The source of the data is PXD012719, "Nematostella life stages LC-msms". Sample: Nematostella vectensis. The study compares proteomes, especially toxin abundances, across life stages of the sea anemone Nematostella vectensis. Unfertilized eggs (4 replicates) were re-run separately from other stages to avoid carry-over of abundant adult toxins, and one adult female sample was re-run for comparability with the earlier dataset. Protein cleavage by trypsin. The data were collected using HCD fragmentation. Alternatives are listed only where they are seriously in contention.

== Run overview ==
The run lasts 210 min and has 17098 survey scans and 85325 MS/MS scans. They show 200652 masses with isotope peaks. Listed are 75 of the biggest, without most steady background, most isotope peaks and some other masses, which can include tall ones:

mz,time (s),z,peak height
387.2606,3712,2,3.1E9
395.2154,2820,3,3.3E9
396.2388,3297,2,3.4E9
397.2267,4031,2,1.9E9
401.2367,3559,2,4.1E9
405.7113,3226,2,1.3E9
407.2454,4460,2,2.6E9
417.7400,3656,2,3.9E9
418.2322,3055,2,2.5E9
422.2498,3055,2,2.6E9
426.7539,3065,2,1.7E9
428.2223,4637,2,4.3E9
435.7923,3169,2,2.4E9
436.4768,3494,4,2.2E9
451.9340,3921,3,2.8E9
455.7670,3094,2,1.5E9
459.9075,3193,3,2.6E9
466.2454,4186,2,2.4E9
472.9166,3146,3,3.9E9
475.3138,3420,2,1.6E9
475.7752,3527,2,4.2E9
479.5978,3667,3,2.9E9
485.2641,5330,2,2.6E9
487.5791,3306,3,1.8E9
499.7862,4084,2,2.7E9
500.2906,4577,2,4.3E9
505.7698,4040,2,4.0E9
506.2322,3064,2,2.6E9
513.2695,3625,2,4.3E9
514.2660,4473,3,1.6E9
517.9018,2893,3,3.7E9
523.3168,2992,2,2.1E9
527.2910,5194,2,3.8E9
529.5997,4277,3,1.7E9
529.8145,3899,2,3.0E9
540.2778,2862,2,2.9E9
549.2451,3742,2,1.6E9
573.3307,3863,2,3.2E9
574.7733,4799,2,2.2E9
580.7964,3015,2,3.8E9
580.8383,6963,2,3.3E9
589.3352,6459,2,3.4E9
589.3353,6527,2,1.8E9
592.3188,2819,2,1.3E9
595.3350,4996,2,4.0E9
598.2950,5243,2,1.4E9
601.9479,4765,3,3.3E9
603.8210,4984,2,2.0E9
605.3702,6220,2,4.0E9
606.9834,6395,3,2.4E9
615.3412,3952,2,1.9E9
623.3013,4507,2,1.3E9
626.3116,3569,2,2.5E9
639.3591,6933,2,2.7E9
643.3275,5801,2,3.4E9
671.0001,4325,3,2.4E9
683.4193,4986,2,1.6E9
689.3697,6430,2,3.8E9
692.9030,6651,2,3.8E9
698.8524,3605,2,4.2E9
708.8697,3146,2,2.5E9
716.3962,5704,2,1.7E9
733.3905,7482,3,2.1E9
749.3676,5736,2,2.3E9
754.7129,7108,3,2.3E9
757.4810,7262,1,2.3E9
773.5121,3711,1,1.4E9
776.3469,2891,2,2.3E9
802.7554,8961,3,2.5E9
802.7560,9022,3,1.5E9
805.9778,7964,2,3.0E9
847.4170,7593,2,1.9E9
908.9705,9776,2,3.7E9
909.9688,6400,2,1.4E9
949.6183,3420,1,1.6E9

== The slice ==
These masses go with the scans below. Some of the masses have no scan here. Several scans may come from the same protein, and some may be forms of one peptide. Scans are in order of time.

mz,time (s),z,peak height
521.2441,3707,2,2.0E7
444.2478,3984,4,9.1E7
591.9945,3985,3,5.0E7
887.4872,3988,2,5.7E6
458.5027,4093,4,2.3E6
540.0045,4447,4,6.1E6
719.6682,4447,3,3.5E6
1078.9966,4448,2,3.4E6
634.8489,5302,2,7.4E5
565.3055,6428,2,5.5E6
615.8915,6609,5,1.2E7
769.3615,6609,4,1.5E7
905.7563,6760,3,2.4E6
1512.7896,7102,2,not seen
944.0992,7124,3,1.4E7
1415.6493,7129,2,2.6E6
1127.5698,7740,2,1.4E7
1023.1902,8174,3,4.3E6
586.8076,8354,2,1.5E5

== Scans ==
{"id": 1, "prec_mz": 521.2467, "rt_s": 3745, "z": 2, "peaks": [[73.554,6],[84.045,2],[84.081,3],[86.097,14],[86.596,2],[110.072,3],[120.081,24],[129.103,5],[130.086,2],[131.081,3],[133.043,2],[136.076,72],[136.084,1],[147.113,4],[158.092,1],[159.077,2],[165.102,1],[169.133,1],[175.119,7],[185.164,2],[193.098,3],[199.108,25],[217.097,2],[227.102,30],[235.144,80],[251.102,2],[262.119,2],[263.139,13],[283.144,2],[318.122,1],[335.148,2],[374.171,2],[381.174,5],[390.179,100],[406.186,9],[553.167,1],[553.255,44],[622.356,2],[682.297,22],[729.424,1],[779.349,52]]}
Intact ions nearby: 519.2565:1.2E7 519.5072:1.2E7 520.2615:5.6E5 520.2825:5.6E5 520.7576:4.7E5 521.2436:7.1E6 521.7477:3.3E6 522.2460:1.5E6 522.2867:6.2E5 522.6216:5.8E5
Call: YVPEFAC[+57.0215]R
Confidence: 99%
Protein: Uncharacterized protein (NEMVEDRAFT_v1g243529, A7S8B2)
Identified fragments:
84.045  imm. E-H2O
120.081  imm. F
133.043  imm. C(cam)
136.076  imm. Y
158.092  y1-NH3
175.119  y1
199.108  internal PE-CO
227.102  internal PE
235.144  a2
263.139  b2
318.122  y2-NH3
335.148  y2
374.171  internal PEF
381.174  y6-H2O^2+
390.179  y6^2+
406.186  y3
553.255  y4
682.297  y5
779.349  y6

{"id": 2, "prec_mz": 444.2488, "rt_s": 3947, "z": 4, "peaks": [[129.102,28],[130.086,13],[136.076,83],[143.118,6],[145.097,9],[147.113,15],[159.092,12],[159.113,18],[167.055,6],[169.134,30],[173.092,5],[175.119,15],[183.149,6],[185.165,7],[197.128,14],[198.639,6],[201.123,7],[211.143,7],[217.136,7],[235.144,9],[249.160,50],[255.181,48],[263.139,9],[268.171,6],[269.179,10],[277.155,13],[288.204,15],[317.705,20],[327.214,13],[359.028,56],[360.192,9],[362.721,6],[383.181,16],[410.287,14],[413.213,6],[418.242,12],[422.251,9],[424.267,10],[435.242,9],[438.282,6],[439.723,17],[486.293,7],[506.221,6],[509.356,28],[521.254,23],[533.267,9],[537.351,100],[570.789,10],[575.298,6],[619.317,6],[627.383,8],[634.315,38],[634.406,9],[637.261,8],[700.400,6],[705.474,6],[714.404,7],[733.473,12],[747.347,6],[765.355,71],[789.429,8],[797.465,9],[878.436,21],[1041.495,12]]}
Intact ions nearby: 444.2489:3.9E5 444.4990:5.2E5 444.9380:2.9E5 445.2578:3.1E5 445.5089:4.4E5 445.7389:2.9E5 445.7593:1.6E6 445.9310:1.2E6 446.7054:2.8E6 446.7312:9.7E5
Call: VARPLPVYIMTDRDK
Confidence: 99%
Protein: Uncharacterized protein (NEMVEDRAFT_v1g243529, A7S8B2)
Identified fragments:
129.102  y1-H2O
130.086  y1-NH3
136.076  imm. Y
143.118  a2
147.113  y1
169.134  internal PV-CO
183.149  internal PL-CO
197.128  internal PV
211.143  internal PL
235.144  internal VY-CO
249.160  internal YI-CO
263.139  internal VY
269.179  b5^2+
277.155  internal YI
317.705  b6^2+
327.214  b3
360.192  internal PVY
383.181  y6^2+
413.213  y10^3+
418.242  y3
424.267  b4
438.282  internal ARPL
439.723  y7^2+
509.356  a5
521.254  y8^2+
533.267  y4
537.351  b5
570.789  y9^2+
619.317  y10^2+
634.315  y5
634.406  b6
705.474  a7
733.473  b7
747.347  y6-H2O
765.355  y6
878.436  y7
1041.495  y8

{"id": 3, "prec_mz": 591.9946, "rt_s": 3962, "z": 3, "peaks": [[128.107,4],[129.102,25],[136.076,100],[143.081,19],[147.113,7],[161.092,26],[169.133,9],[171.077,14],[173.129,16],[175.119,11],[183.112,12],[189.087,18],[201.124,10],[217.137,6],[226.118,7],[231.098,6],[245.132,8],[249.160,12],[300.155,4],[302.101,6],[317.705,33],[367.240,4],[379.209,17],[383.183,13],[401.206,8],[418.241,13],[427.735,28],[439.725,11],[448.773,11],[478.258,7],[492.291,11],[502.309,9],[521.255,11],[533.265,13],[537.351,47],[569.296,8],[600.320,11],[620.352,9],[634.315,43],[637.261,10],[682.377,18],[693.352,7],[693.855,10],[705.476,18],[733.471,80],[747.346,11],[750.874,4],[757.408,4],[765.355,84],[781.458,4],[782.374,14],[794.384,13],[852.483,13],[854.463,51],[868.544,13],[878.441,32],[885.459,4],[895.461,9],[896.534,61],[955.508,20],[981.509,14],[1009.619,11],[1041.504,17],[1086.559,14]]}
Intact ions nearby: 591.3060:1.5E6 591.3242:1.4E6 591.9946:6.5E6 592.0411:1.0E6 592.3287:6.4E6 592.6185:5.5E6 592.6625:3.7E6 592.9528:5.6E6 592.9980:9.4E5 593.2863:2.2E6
Same neutral mass as scan 2, in a different charge state and at about the same time. The peaks in common include that scan's y4, y5, y6, y6^2+, y7, y7^2+, y8 and y8^2+.
Call: VARPLPVYIMTDRDK
Confidence: 99%
Protein: Uncharacterized protein (NEMVEDRAFT_v1g243529, A7S8B2)
Identified fragments:
129.102  y1-H2O
136.076  imm. Y
147.113  y1
217.137  internal IM-CO
245.132  internal IM
317.705  b6^2+
367.240  b7^2+
383.183  y6^2+
418.241  y3
439.725  y7^2+
448.773  b8^2+
521.255  y8^2+
533.265  y4
537.351  b5
634.315  y5
705.476  a7
733.471  b7
747.346  y6-H2O
765.355  y6
868.544  a8
878.441  y7
896.534  b8
1009.619  b9
1041.504  y8
Likely co-fragmented peptide: VTEAVLSATYK, 2+, precursor 591.33. Ions: b2 201.124, b4 401.206, y5 569.296, y6 682.377, y8 852.483

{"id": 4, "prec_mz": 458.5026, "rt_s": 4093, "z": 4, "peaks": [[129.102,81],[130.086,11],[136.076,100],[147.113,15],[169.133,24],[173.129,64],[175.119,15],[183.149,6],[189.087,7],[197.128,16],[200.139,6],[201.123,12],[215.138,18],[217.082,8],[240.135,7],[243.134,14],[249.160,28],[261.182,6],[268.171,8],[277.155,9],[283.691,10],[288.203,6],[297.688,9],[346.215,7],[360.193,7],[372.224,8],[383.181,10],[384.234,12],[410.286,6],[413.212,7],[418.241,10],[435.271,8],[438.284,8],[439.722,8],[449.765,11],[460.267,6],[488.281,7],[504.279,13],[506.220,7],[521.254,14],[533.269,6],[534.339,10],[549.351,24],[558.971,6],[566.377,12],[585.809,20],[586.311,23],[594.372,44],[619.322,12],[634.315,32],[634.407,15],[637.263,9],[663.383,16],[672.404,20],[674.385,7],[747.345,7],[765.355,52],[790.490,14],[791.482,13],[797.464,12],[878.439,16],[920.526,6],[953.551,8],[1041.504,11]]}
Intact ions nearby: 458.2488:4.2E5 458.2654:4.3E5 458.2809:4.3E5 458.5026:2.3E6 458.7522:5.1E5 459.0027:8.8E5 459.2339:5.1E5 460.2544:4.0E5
Compared with scan 2, the neutral mass is about 57.02 Da heavier. Recurring here: scan 2's y5, y6, y6^2+, y7, y7^2+, y8, y8^2+ and y10^3+. Shifted by that mass, divided by the ion's charge: that scan's b3 to 384.234, b5 to 594.372, b5^2+ to 297.688, b6^2+ to 346.215, b7 to 790.490.
Call: [+57.0215]-VARPLPVYIMTDRDK
Confidence: 75%
Also possible: anything else, 25%
Protein: Uncharacterized protein (NEMVEDRAFT_v1g243529, A7S8B2), if the peptide is right
Identified fragments:
129.102  a1
130.086  y1-NH3
136.076  imm. Y
147.113  y1
169.133  internal PV-CO
189.087  internal TD-CO
197.128  internal PV
200.139  a2
217.082  internal TD
249.160  internal YI-CO
277.155  internal YI
297.688  b5^2+
346.215  b6^2+
360.193  internal PVY
383.181  y6^2+
384.234  b3
413.212  y10^3+
418.241  y3
438.284  internal ARPL
439.722  y7^2+
521.254  y8^2+
533.269  y4
558.971  y14^3+
566.377  a5
594.372  b5
634.315  y5
747.345  y6-H2O
765.355  y6
790.490  b7
878.439  y7
953.551  b8
1041.504  y8

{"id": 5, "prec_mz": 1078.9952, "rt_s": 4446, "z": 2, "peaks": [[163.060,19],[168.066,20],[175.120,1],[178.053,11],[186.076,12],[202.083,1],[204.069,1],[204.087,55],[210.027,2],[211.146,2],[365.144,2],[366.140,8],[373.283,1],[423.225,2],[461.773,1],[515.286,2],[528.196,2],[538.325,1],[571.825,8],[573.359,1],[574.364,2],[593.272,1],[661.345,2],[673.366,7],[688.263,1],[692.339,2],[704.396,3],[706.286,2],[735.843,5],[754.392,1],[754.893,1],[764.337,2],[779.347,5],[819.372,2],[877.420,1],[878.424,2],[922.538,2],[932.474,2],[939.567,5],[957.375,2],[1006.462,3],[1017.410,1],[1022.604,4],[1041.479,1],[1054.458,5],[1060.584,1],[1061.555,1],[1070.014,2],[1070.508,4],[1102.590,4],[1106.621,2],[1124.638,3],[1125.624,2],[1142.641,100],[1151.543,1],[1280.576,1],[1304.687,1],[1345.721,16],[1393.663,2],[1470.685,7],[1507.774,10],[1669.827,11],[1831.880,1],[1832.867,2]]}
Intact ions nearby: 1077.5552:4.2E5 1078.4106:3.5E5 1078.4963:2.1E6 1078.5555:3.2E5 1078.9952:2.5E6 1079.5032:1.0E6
Call: SNYVYHIEPDC[+57.0215]DLKFEK
Confidence: 70%
Also possible: anything else, 30%
Protein: Uncharacterized protein (NEMVEDRAFT_v1g243529, A7S8B2), if the peptide is right
Identified fragments:
202.083  b2
365.144  b3
423.225  y3
764.337  b6
877.420  b7
1006.462  b8
1070.014  precursor-H2O^2+
1070.508  precursor-H2O^2+ iso1
1151.543  y9
1280.576  y10
1393.663  y11

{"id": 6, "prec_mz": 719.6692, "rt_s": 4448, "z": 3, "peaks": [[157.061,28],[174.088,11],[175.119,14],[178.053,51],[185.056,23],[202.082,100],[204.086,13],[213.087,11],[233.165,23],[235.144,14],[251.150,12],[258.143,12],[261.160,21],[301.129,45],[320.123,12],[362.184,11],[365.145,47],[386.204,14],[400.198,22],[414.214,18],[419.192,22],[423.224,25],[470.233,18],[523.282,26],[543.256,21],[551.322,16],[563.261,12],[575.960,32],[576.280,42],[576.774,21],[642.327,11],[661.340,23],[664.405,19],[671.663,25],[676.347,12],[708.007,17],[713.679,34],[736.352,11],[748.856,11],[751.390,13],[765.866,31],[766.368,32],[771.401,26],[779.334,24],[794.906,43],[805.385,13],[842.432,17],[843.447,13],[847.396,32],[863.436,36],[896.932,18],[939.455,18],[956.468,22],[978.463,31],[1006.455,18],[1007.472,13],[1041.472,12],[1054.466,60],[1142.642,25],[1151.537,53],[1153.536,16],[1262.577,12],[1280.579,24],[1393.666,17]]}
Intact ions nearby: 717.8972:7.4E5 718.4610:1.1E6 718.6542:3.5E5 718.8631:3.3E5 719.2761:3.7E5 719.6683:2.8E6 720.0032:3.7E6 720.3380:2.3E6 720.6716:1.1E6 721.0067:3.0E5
Call: SNYVYHIEPDC[+57.0215]DLKFEK
Confidence: 99%
Protein: Uncharacterized protein (NEMVEDRAFT_v1g243529, A7S8B2)
Identified fragments:
174.088  a2
185.056  b2-NH3
202.082  b2
213.087  internal PD
251.150  internal HI
258.143  y2-H2O
301.129  internal YH
365.145  b3
400.198  internal VYH
414.214  internal YHI
423.224  y3
470.233  y7^2+
543.256  b9-H2O^2+
551.322  y4
563.261  internal YVYH
576.280  y9^2+
664.405  y5
765.866  y12^2+
766.368  y12^2+ iso1
847.396  y13^2+
896.932  y14^2+
939.455  y7
978.463  y15^2+
1006.455  b8
1151.537  y9
1262.577  y10-H2O
1280.579  y10
1393.666  y11

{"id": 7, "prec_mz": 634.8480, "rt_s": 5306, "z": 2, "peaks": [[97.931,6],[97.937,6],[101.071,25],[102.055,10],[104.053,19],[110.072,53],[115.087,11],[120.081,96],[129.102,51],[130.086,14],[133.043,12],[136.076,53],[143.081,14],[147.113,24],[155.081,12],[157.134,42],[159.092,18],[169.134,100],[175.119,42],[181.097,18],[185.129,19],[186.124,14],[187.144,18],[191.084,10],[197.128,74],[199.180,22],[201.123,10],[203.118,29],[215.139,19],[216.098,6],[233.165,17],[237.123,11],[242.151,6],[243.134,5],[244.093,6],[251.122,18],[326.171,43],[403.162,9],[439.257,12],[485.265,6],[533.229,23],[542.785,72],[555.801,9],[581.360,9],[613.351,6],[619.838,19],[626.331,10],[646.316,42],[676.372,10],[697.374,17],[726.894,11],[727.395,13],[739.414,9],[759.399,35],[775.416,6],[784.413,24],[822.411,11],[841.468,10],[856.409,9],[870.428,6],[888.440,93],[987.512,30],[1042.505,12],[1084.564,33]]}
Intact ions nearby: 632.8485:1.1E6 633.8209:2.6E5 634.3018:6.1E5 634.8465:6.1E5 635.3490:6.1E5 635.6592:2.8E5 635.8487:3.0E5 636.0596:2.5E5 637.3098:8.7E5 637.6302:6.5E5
Call: ALPVEILNERD
Confidence: 99%
Protein: Uncharacterized protein (NEMVEDRAFT_v1g243529, A7S8B2)
Identified fragments:
102.055  imm. E
157.134  a2
185.129  b2
326.171  internal PVE
439.257  internal LPVE
533.229  y4
542.785  y9^2+
626.331  precursor-NH3^2+
646.316  y5
759.399  y6
870.428  y7-H2O
888.440  y7
987.512  y8
1084.564  y9

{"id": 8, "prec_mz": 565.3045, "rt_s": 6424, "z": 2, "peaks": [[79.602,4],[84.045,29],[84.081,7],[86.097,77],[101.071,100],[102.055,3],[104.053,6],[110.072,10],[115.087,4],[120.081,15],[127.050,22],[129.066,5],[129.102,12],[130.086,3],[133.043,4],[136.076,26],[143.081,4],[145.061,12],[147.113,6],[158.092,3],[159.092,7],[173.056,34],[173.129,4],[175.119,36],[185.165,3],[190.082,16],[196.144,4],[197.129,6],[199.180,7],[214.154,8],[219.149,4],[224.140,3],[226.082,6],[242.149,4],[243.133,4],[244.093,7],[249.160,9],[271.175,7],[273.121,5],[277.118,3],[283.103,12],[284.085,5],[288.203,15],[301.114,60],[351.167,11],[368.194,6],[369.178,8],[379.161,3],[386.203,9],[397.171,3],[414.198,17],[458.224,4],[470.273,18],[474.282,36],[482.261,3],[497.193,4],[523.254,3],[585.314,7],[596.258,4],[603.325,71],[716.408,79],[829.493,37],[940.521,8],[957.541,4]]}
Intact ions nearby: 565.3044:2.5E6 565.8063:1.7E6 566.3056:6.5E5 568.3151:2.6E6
Call: GDQLIEWLR
Confidence: 99%
Protein: Uncharacterized protein (NEMVEDRAFT_v1g243529, A7S8B2)
Identified fragments:
84.045  imm. E-H2O
86.097  imm. L/I
101.071  imm. Q
102.055  imm. E
145.061  a2
158.092  y1-NH3
159.092  imm. W
173.056  b2
175.119  y1
214.154  internal QL-CO
242.149  internal QL
243.133  internal IE
244.093  internal DQ
271.175  y2-NH3
273.121  a3
283.103  b3-H2O
284.085  b3-NH3
288.203  y2
301.114  b3
386.203  a4
397.171  b4-NH3
414.198  b4
470.273  y7-H2O^2+
474.282  y3
585.314  y4-H2O
603.325  y4
716.408  y5
829.493  y6
940.521  y7-NH3

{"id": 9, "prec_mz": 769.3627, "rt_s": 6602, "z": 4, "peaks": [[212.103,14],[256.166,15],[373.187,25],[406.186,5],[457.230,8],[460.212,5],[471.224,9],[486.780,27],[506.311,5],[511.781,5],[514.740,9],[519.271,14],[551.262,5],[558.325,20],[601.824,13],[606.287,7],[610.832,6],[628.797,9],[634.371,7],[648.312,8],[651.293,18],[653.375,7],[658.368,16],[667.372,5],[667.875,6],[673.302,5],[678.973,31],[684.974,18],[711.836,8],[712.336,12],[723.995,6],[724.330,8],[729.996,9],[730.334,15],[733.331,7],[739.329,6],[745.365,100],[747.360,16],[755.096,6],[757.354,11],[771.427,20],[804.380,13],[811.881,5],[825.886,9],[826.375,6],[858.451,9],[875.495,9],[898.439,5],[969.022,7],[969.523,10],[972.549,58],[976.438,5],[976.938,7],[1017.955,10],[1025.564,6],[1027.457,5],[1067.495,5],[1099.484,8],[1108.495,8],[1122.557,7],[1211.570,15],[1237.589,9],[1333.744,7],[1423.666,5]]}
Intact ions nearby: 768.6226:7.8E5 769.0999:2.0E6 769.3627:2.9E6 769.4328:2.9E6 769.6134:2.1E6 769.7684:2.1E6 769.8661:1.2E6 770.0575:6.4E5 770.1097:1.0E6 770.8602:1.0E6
Call: SRTDISSGHSIDWAHWDTYIPELAC[+57.0215]R isolated at M+1
Confidence: 99%
Protein: Uncharacterized protein (NEMVEDRAFT_v1g243529, A7S8B2)
Identified fragments:
373.187  y6^2+
406.186  y3
460.212  b4
471.224  b9^2+
514.740  b10^2+
519.271  y4
628.797  b12^2+
648.312  y5
651.293  b17^3+
684.974  b18^3+
712.336  y11^2+
730.334  b7-NH3
739.329  b19^3+
745.365  y6
747.360  b7
757.354  b14^2+
804.380  b8
825.886  b15^2+
858.451  y7
976.438  b17^2+
976.938  b17^2+ iso1
1017.955  b18-H2O^2+
1099.484  b19-H2O^2+
1108.495  b19^2+
1122.557  y9
1237.589  y10
1423.666  y11

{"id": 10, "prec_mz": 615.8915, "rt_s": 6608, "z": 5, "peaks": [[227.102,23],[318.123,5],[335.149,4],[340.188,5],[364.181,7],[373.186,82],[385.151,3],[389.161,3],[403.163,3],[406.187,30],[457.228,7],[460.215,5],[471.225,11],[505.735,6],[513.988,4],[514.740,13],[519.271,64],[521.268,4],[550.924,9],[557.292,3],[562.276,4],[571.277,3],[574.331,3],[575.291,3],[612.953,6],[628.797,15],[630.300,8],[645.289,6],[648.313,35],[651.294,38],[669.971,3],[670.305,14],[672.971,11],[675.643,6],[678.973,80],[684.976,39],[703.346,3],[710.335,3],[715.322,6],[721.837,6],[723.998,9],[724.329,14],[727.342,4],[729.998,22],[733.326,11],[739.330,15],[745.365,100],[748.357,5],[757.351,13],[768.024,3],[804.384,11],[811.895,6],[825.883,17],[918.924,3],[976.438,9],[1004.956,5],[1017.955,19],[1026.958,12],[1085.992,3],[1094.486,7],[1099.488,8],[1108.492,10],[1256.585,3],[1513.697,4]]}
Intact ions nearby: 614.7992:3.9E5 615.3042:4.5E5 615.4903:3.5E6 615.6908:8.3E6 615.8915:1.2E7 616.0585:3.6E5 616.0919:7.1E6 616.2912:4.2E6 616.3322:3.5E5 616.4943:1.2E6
Call: SRTDISSGHSIDWAHWDTYIPELAC[+57.0215]R isolated at M+2
Confidence: 99%
Protein: Uncharacterized protein (NEMVEDRAFT_v1g243529, A7S8B2)
Identified fragments:
227.102  internal PE
318.123  y2-NH3
335.149  y2
340.188  internal IPE
364.181  y6-H2O^2+
373.186  y6^2+
385.151  internal WDT-H2O
389.161  y3-NH3
403.163  internal WDT
406.187  y3
460.215  b4
471.225  b9^2+
505.735  b10-H2O^2+
514.740  b10^2+
519.271  y4
550.924  b15^3+
562.276  b11-H2O^2+
612.953  b16^3+
628.797  b12^2+
630.300  y5-H2O
648.313  y5
651.294  b17^3+
684.976  b18^3+
721.837  b13^2+
739.330  b19^3+
745.365  y6
757.351  b14^2+
804.384  b8
825.883  b15^2+
918.924  b16^2+
976.438  b17^2+
1017.955  b18-H2O^2+
1026.958  b18^2+
1099.488  b19-H2O^2+
1108.492  b19^2+
1256.585  b12
1513.697  b14

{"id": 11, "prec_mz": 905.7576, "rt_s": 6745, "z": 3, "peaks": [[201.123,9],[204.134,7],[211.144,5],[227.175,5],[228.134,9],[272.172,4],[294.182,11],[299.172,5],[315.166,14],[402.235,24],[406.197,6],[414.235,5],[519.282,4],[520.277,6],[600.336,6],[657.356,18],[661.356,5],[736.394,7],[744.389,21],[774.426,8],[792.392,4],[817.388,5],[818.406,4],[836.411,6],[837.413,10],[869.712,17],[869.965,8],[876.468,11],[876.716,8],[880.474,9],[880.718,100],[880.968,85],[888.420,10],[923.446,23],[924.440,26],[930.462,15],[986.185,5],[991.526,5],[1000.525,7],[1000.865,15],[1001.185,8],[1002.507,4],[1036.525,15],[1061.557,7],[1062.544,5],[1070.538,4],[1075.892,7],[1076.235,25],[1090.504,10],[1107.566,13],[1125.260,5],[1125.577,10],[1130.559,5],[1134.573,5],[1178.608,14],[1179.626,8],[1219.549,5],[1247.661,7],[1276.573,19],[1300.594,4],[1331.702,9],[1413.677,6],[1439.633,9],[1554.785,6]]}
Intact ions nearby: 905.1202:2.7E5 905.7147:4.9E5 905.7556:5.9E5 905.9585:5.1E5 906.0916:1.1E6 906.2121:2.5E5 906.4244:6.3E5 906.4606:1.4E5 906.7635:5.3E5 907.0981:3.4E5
Call: AKGYSYFALQFYGEC[+57.0215]WSGPTPTGK
Confidence: 99%
Protein: Uncharacterized protein (NEMVEDRAFT_v1g243529, A7S8B2)
Identified fragments:
204.134  y2
402.235  y4
600.336  y6
657.356  y7
744.389  y8
817.388  b7
888.420  b8
930.462  y9
1090.504  y10
1219.549  y11
1276.573  y12
1439.633  y13

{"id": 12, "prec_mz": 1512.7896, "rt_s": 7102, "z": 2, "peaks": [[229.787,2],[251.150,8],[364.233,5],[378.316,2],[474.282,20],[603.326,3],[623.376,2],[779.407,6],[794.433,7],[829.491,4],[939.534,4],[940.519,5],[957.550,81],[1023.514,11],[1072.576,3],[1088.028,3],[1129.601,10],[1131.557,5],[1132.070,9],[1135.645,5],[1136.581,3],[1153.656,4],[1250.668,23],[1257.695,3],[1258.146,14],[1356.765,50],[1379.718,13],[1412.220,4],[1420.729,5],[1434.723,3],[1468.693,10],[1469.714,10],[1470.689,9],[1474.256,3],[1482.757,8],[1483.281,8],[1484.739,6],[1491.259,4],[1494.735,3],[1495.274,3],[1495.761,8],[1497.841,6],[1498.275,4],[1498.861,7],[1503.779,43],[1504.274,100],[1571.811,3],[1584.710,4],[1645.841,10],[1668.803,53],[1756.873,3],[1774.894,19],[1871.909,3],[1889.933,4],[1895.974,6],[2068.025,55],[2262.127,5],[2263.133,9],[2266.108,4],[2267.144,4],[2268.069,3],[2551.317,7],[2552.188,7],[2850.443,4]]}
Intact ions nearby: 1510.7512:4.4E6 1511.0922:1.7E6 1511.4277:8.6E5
Against scan 8, this peptide measures about 1894.97 Da heavier. Shared peaks include scan 8's y3, y4 and y6. Moved by the same mass: that scan's b2 to 2068.025 (b19 here).
Call: ALPVEILNERDESSDVKGDQLIEWLR
Confidence: 99%
Protein: Uncharacterized protein (NEMVEDRAFT_v1g243529, A7S8B2)
Identified fragments:
474.282  y3
603.326  y4
623.376  b6
829.491  y6
939.534  y7-H2O
940.519  y7-NH3
957.550  y7
1023.514  y17^2+
1072.576  y8
1088.028  y18^2+
1129.601  y9
1135.645  b10
1250.668  b11
1257.695  y10
1258.146  y21^2+
1356.765  y11
1379.718  b12
1412.220  y24-NH3^2+
1420.729  y24^2+
1503.779  precursor-H2O^2+
1504.274  precursor-NH3^2+
1645.841  y14
1668.803  b15
1756.873  y15-H2O
1774.894  y15
1871.909  y16-H2O
1889.933  y16
1895.974  b17
2068.025  b19
2551.317  b23
2850.443  b25

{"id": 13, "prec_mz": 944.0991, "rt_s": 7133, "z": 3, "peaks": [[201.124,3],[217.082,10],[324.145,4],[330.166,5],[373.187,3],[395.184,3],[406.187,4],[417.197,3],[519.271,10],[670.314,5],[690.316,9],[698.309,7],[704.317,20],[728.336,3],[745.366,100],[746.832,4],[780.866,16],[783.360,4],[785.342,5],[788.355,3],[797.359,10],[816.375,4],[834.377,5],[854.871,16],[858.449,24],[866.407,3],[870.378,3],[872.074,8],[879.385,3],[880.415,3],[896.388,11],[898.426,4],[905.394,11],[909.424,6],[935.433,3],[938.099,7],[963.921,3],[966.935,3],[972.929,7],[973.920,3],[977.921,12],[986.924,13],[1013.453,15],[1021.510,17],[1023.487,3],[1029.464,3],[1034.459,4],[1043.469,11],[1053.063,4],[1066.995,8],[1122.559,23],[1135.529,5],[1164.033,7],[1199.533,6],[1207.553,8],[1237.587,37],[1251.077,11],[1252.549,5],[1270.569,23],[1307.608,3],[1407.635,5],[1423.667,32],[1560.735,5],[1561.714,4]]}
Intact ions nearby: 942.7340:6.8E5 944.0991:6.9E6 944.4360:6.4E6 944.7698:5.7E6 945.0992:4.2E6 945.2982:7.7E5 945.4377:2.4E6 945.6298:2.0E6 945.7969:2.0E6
Call: TDISSGHSIDWAHWDTYIPELAC[+57.0215]R
Confidence: 99%
Protein: Uncharacterized protein (NEMVEDRAFT_v1g243529, A7S8B2)
Identified fragments:
201.124  internal IS
217.082  b2
324.145  internal HW
330.166  b3
373.187  y6^2+
395.184  internal WAH
406.187  y3
417.197  b4
519.271  y4
670.314  a7
698.309  b7
704.317  b13^2+
728.336  y6-NH3
745.366  y6
780.866  y12^2+
785.342  b8
788.355  b14-H2O^2+
797.359  b14^2+
834.377  y21^3+
854.871  b15^2+
858.449  y7
872.074  y22^3+
880.415  b9-H2O
896.388  b16-H2O^2+
898.426  b9
905.394  b16^2+
909.424  y14^2+
938.099  precursor-H2O^3+
966.935  y15^2+
977.921  b17-H2O^2+
986.924  b17^2+
1013.453  b10
1021.510  y8
1023.487  y16^2+
1034.459  b18-H2O^2+
1043.469  b18^2+
1066.995  y17^2+
1122.559  y9
1135.529  y18^2+
1164.033  y19^2+
1199.533  b11
1207.553  y20^2+
1237.587  y10
1251.077  y21^2+
1252.549  b12-H2O
1270.569  b12
1307.608  y22^2+
1407.635  b13
1423.667  y11
1560.735  y12

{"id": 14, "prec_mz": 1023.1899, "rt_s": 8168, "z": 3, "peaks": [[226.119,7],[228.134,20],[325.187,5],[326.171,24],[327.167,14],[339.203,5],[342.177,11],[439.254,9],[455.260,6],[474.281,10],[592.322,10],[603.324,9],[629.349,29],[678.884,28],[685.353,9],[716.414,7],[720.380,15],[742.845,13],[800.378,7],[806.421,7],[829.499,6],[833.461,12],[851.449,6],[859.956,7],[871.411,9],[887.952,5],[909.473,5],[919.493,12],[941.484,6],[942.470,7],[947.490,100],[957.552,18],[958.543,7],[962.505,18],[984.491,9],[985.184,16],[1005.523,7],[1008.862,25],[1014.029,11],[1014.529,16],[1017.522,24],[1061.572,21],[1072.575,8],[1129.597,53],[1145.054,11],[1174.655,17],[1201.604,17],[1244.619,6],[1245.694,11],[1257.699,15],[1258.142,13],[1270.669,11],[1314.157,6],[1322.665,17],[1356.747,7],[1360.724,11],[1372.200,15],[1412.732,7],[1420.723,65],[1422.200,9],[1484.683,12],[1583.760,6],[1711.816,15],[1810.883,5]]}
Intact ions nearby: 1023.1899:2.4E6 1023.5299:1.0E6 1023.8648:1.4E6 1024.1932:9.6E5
Relative to scan 12, the neutral mass is about 42.98 Da heavier. Shared peaks include scan 12's y4, y6, y7, y8, y9, y10, y21^2+ and y24^2+. Shifted by that mass: scan 12's b15 to 1711.816.
Call: [+43.0058]-ALPVEILNERDESSDVKGDQLIEWLR
Confidence: 80%
Also possible: anything else, 20%
Protein: Uncharacterized protein (NEMVEDRAFT_v1g243529, A7S8B2), if the peptide is right
Identified fragments:
228.134  b2
325.187  b3
326.171  internal PVE
439.254  internal LPVE
474.281  y3
603.324  y4
629.349  y10^2+
678.884  y11^2+
716.414  y5
829.499  y6
887.952  y15^2+
947.490  y24^3+
957.552  y7
985.184  y25^3+
1005.523  b9-NH3
1017.522  precursor-NH3^3+
1072.575  y8
1129.597  y9
1145.054  y19^2+
1201.604  y20^2+
1257.699  y10
1258.142  y21^2+
1314.157  y22-NH3^2+
1322.665  y22^2+
1372.200  y23^2+
1420.723  y24^2+
1711.816  b15
1810.883  b16

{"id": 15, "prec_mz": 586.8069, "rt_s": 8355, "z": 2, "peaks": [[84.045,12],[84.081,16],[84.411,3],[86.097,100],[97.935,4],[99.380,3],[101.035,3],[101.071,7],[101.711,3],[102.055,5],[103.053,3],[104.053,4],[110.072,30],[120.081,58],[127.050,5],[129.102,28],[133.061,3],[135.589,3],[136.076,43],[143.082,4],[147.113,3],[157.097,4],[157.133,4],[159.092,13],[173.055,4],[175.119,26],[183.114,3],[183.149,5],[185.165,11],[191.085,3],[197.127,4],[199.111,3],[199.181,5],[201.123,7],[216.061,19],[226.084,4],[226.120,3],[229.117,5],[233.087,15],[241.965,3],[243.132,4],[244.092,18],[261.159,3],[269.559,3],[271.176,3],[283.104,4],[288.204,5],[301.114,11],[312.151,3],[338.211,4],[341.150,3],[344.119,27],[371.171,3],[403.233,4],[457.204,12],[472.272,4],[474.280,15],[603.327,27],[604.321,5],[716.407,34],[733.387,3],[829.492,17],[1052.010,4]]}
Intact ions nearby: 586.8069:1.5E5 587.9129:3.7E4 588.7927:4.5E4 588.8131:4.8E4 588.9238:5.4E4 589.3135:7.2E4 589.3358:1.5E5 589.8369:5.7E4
Relative to scan 8, this peptide measures about 43.00 Da heavier. The peaks in common include that scan's y1, y2, y3, y4, y5 and y6. Moved by the same mass: that scan's b2 to 216.061, b3 to 344.119, b4 to 457.204.
Call: [+43.0058]-GDQLIEWLR
Confidence: 85%
Also possible: anything else, 15%
Protein: Uncharacterized protein (NEMVEDRAFT_v1g243529, A7S8B2)
Identified fragments:
84.045  imm. E-H2O
86.097  imm. L/I
101.035  b1
101.071  imm. Q
102.055  imm. E
159.092  imm. W
175.119  y1
216.061  b2
243.132  internal IE
244.092  internal DQ
271.176  y2-NH3
288.204  y2
344.119  b3
457.204  b4
474.280  y3
603.327  y4
716.407  y5
829.492  y6

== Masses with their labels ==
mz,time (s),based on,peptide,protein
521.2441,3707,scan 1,YVPEFAC[+57.0215]R,Uncharacterized protein (A7S8B2)
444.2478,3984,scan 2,VARPLPVYIMTDRDK,Uncharacterized protein (A7S8B2)
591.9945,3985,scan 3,VARPLPVYIMTDRDK,Uncharacterized protein (A7S8B2)
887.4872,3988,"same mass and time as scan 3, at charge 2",VARPLPVYIMTDRDK,Uncharacterized protein (A7S8B2)
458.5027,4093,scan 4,[+57.0215]-VARPLPVYIMTDRDK (uncertain),"Uncharacterized protein (A7S8B2), if the peptide is right"
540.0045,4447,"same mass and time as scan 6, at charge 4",SNYVYHIEPDC[+57.0215]DLKFEK,Uncharacterized protein (A7S8B2)
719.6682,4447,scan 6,SNYVYHIEPDC[+57.0215]DLKFEK,Uncharacterized protein (A7S8B2)
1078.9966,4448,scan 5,SNYVYHIEPDC[+57.0215]DLKFEK (uncertain),"Uncharacterized protein (A7S8B2), if the peptide is right"
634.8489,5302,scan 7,ALPVEILNERD,Uncharacterized protein (A7S8B2)
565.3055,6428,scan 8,GDQLIEWLR,Uncharacterized protein (A7S8B2)
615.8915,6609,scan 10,SRTDISSGHSIDWAHWDTYIPELAC[+57.0215]R isolated at M+2,Uncharacterized protein (A7S8B2)
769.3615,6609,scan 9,SRTDISSGHSIDWAHWDTYIPELAC[+57.0215]R isolated at M+1,Uncharacterized protein (A7S8B2)
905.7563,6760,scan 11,AKGYSYFALQFYGEC[+57.0215]WSGPTPTGK,Uncharacterized protein (A7S8B2)
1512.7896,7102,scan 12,ALPVEILNERDESSDVKGDQLIEWLR,Uncharacterized protein (A7S8B2)
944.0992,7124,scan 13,TDISSGHSIDWAHWDTYIPELAC[+57.0215]R,Uncharacterized protein (A7S8B2)
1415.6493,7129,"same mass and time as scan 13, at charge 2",TDISSGHSIDWAHWDTYIPELAC[+57.0215]R,Uncharacterized protein (A7S8B2)
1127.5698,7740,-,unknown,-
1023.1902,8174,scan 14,[+43.0058]-ALPVEILNERDESSDVKGDQLIEWLR (uncertain),"Uncharacterized protein (A7S8B2), if the peptide is right"
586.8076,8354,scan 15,[+43.0058]-GDQLIEWLR,Uncharacterized protein (A7S8B2)

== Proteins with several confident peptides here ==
- Scans 1, 2, 3, 6, 7, 8, 9, 10, 11, 12, 13 and 15: 9 peptides of Uncharacterized protein (NEMVEDRAFT_v1g243529, A7S8B2). These scans cover residues 85-110, 114-121, 128-151, 190-206 and 216-256 of its 361 residues. Scans 4, 5 and 14 may belong here too.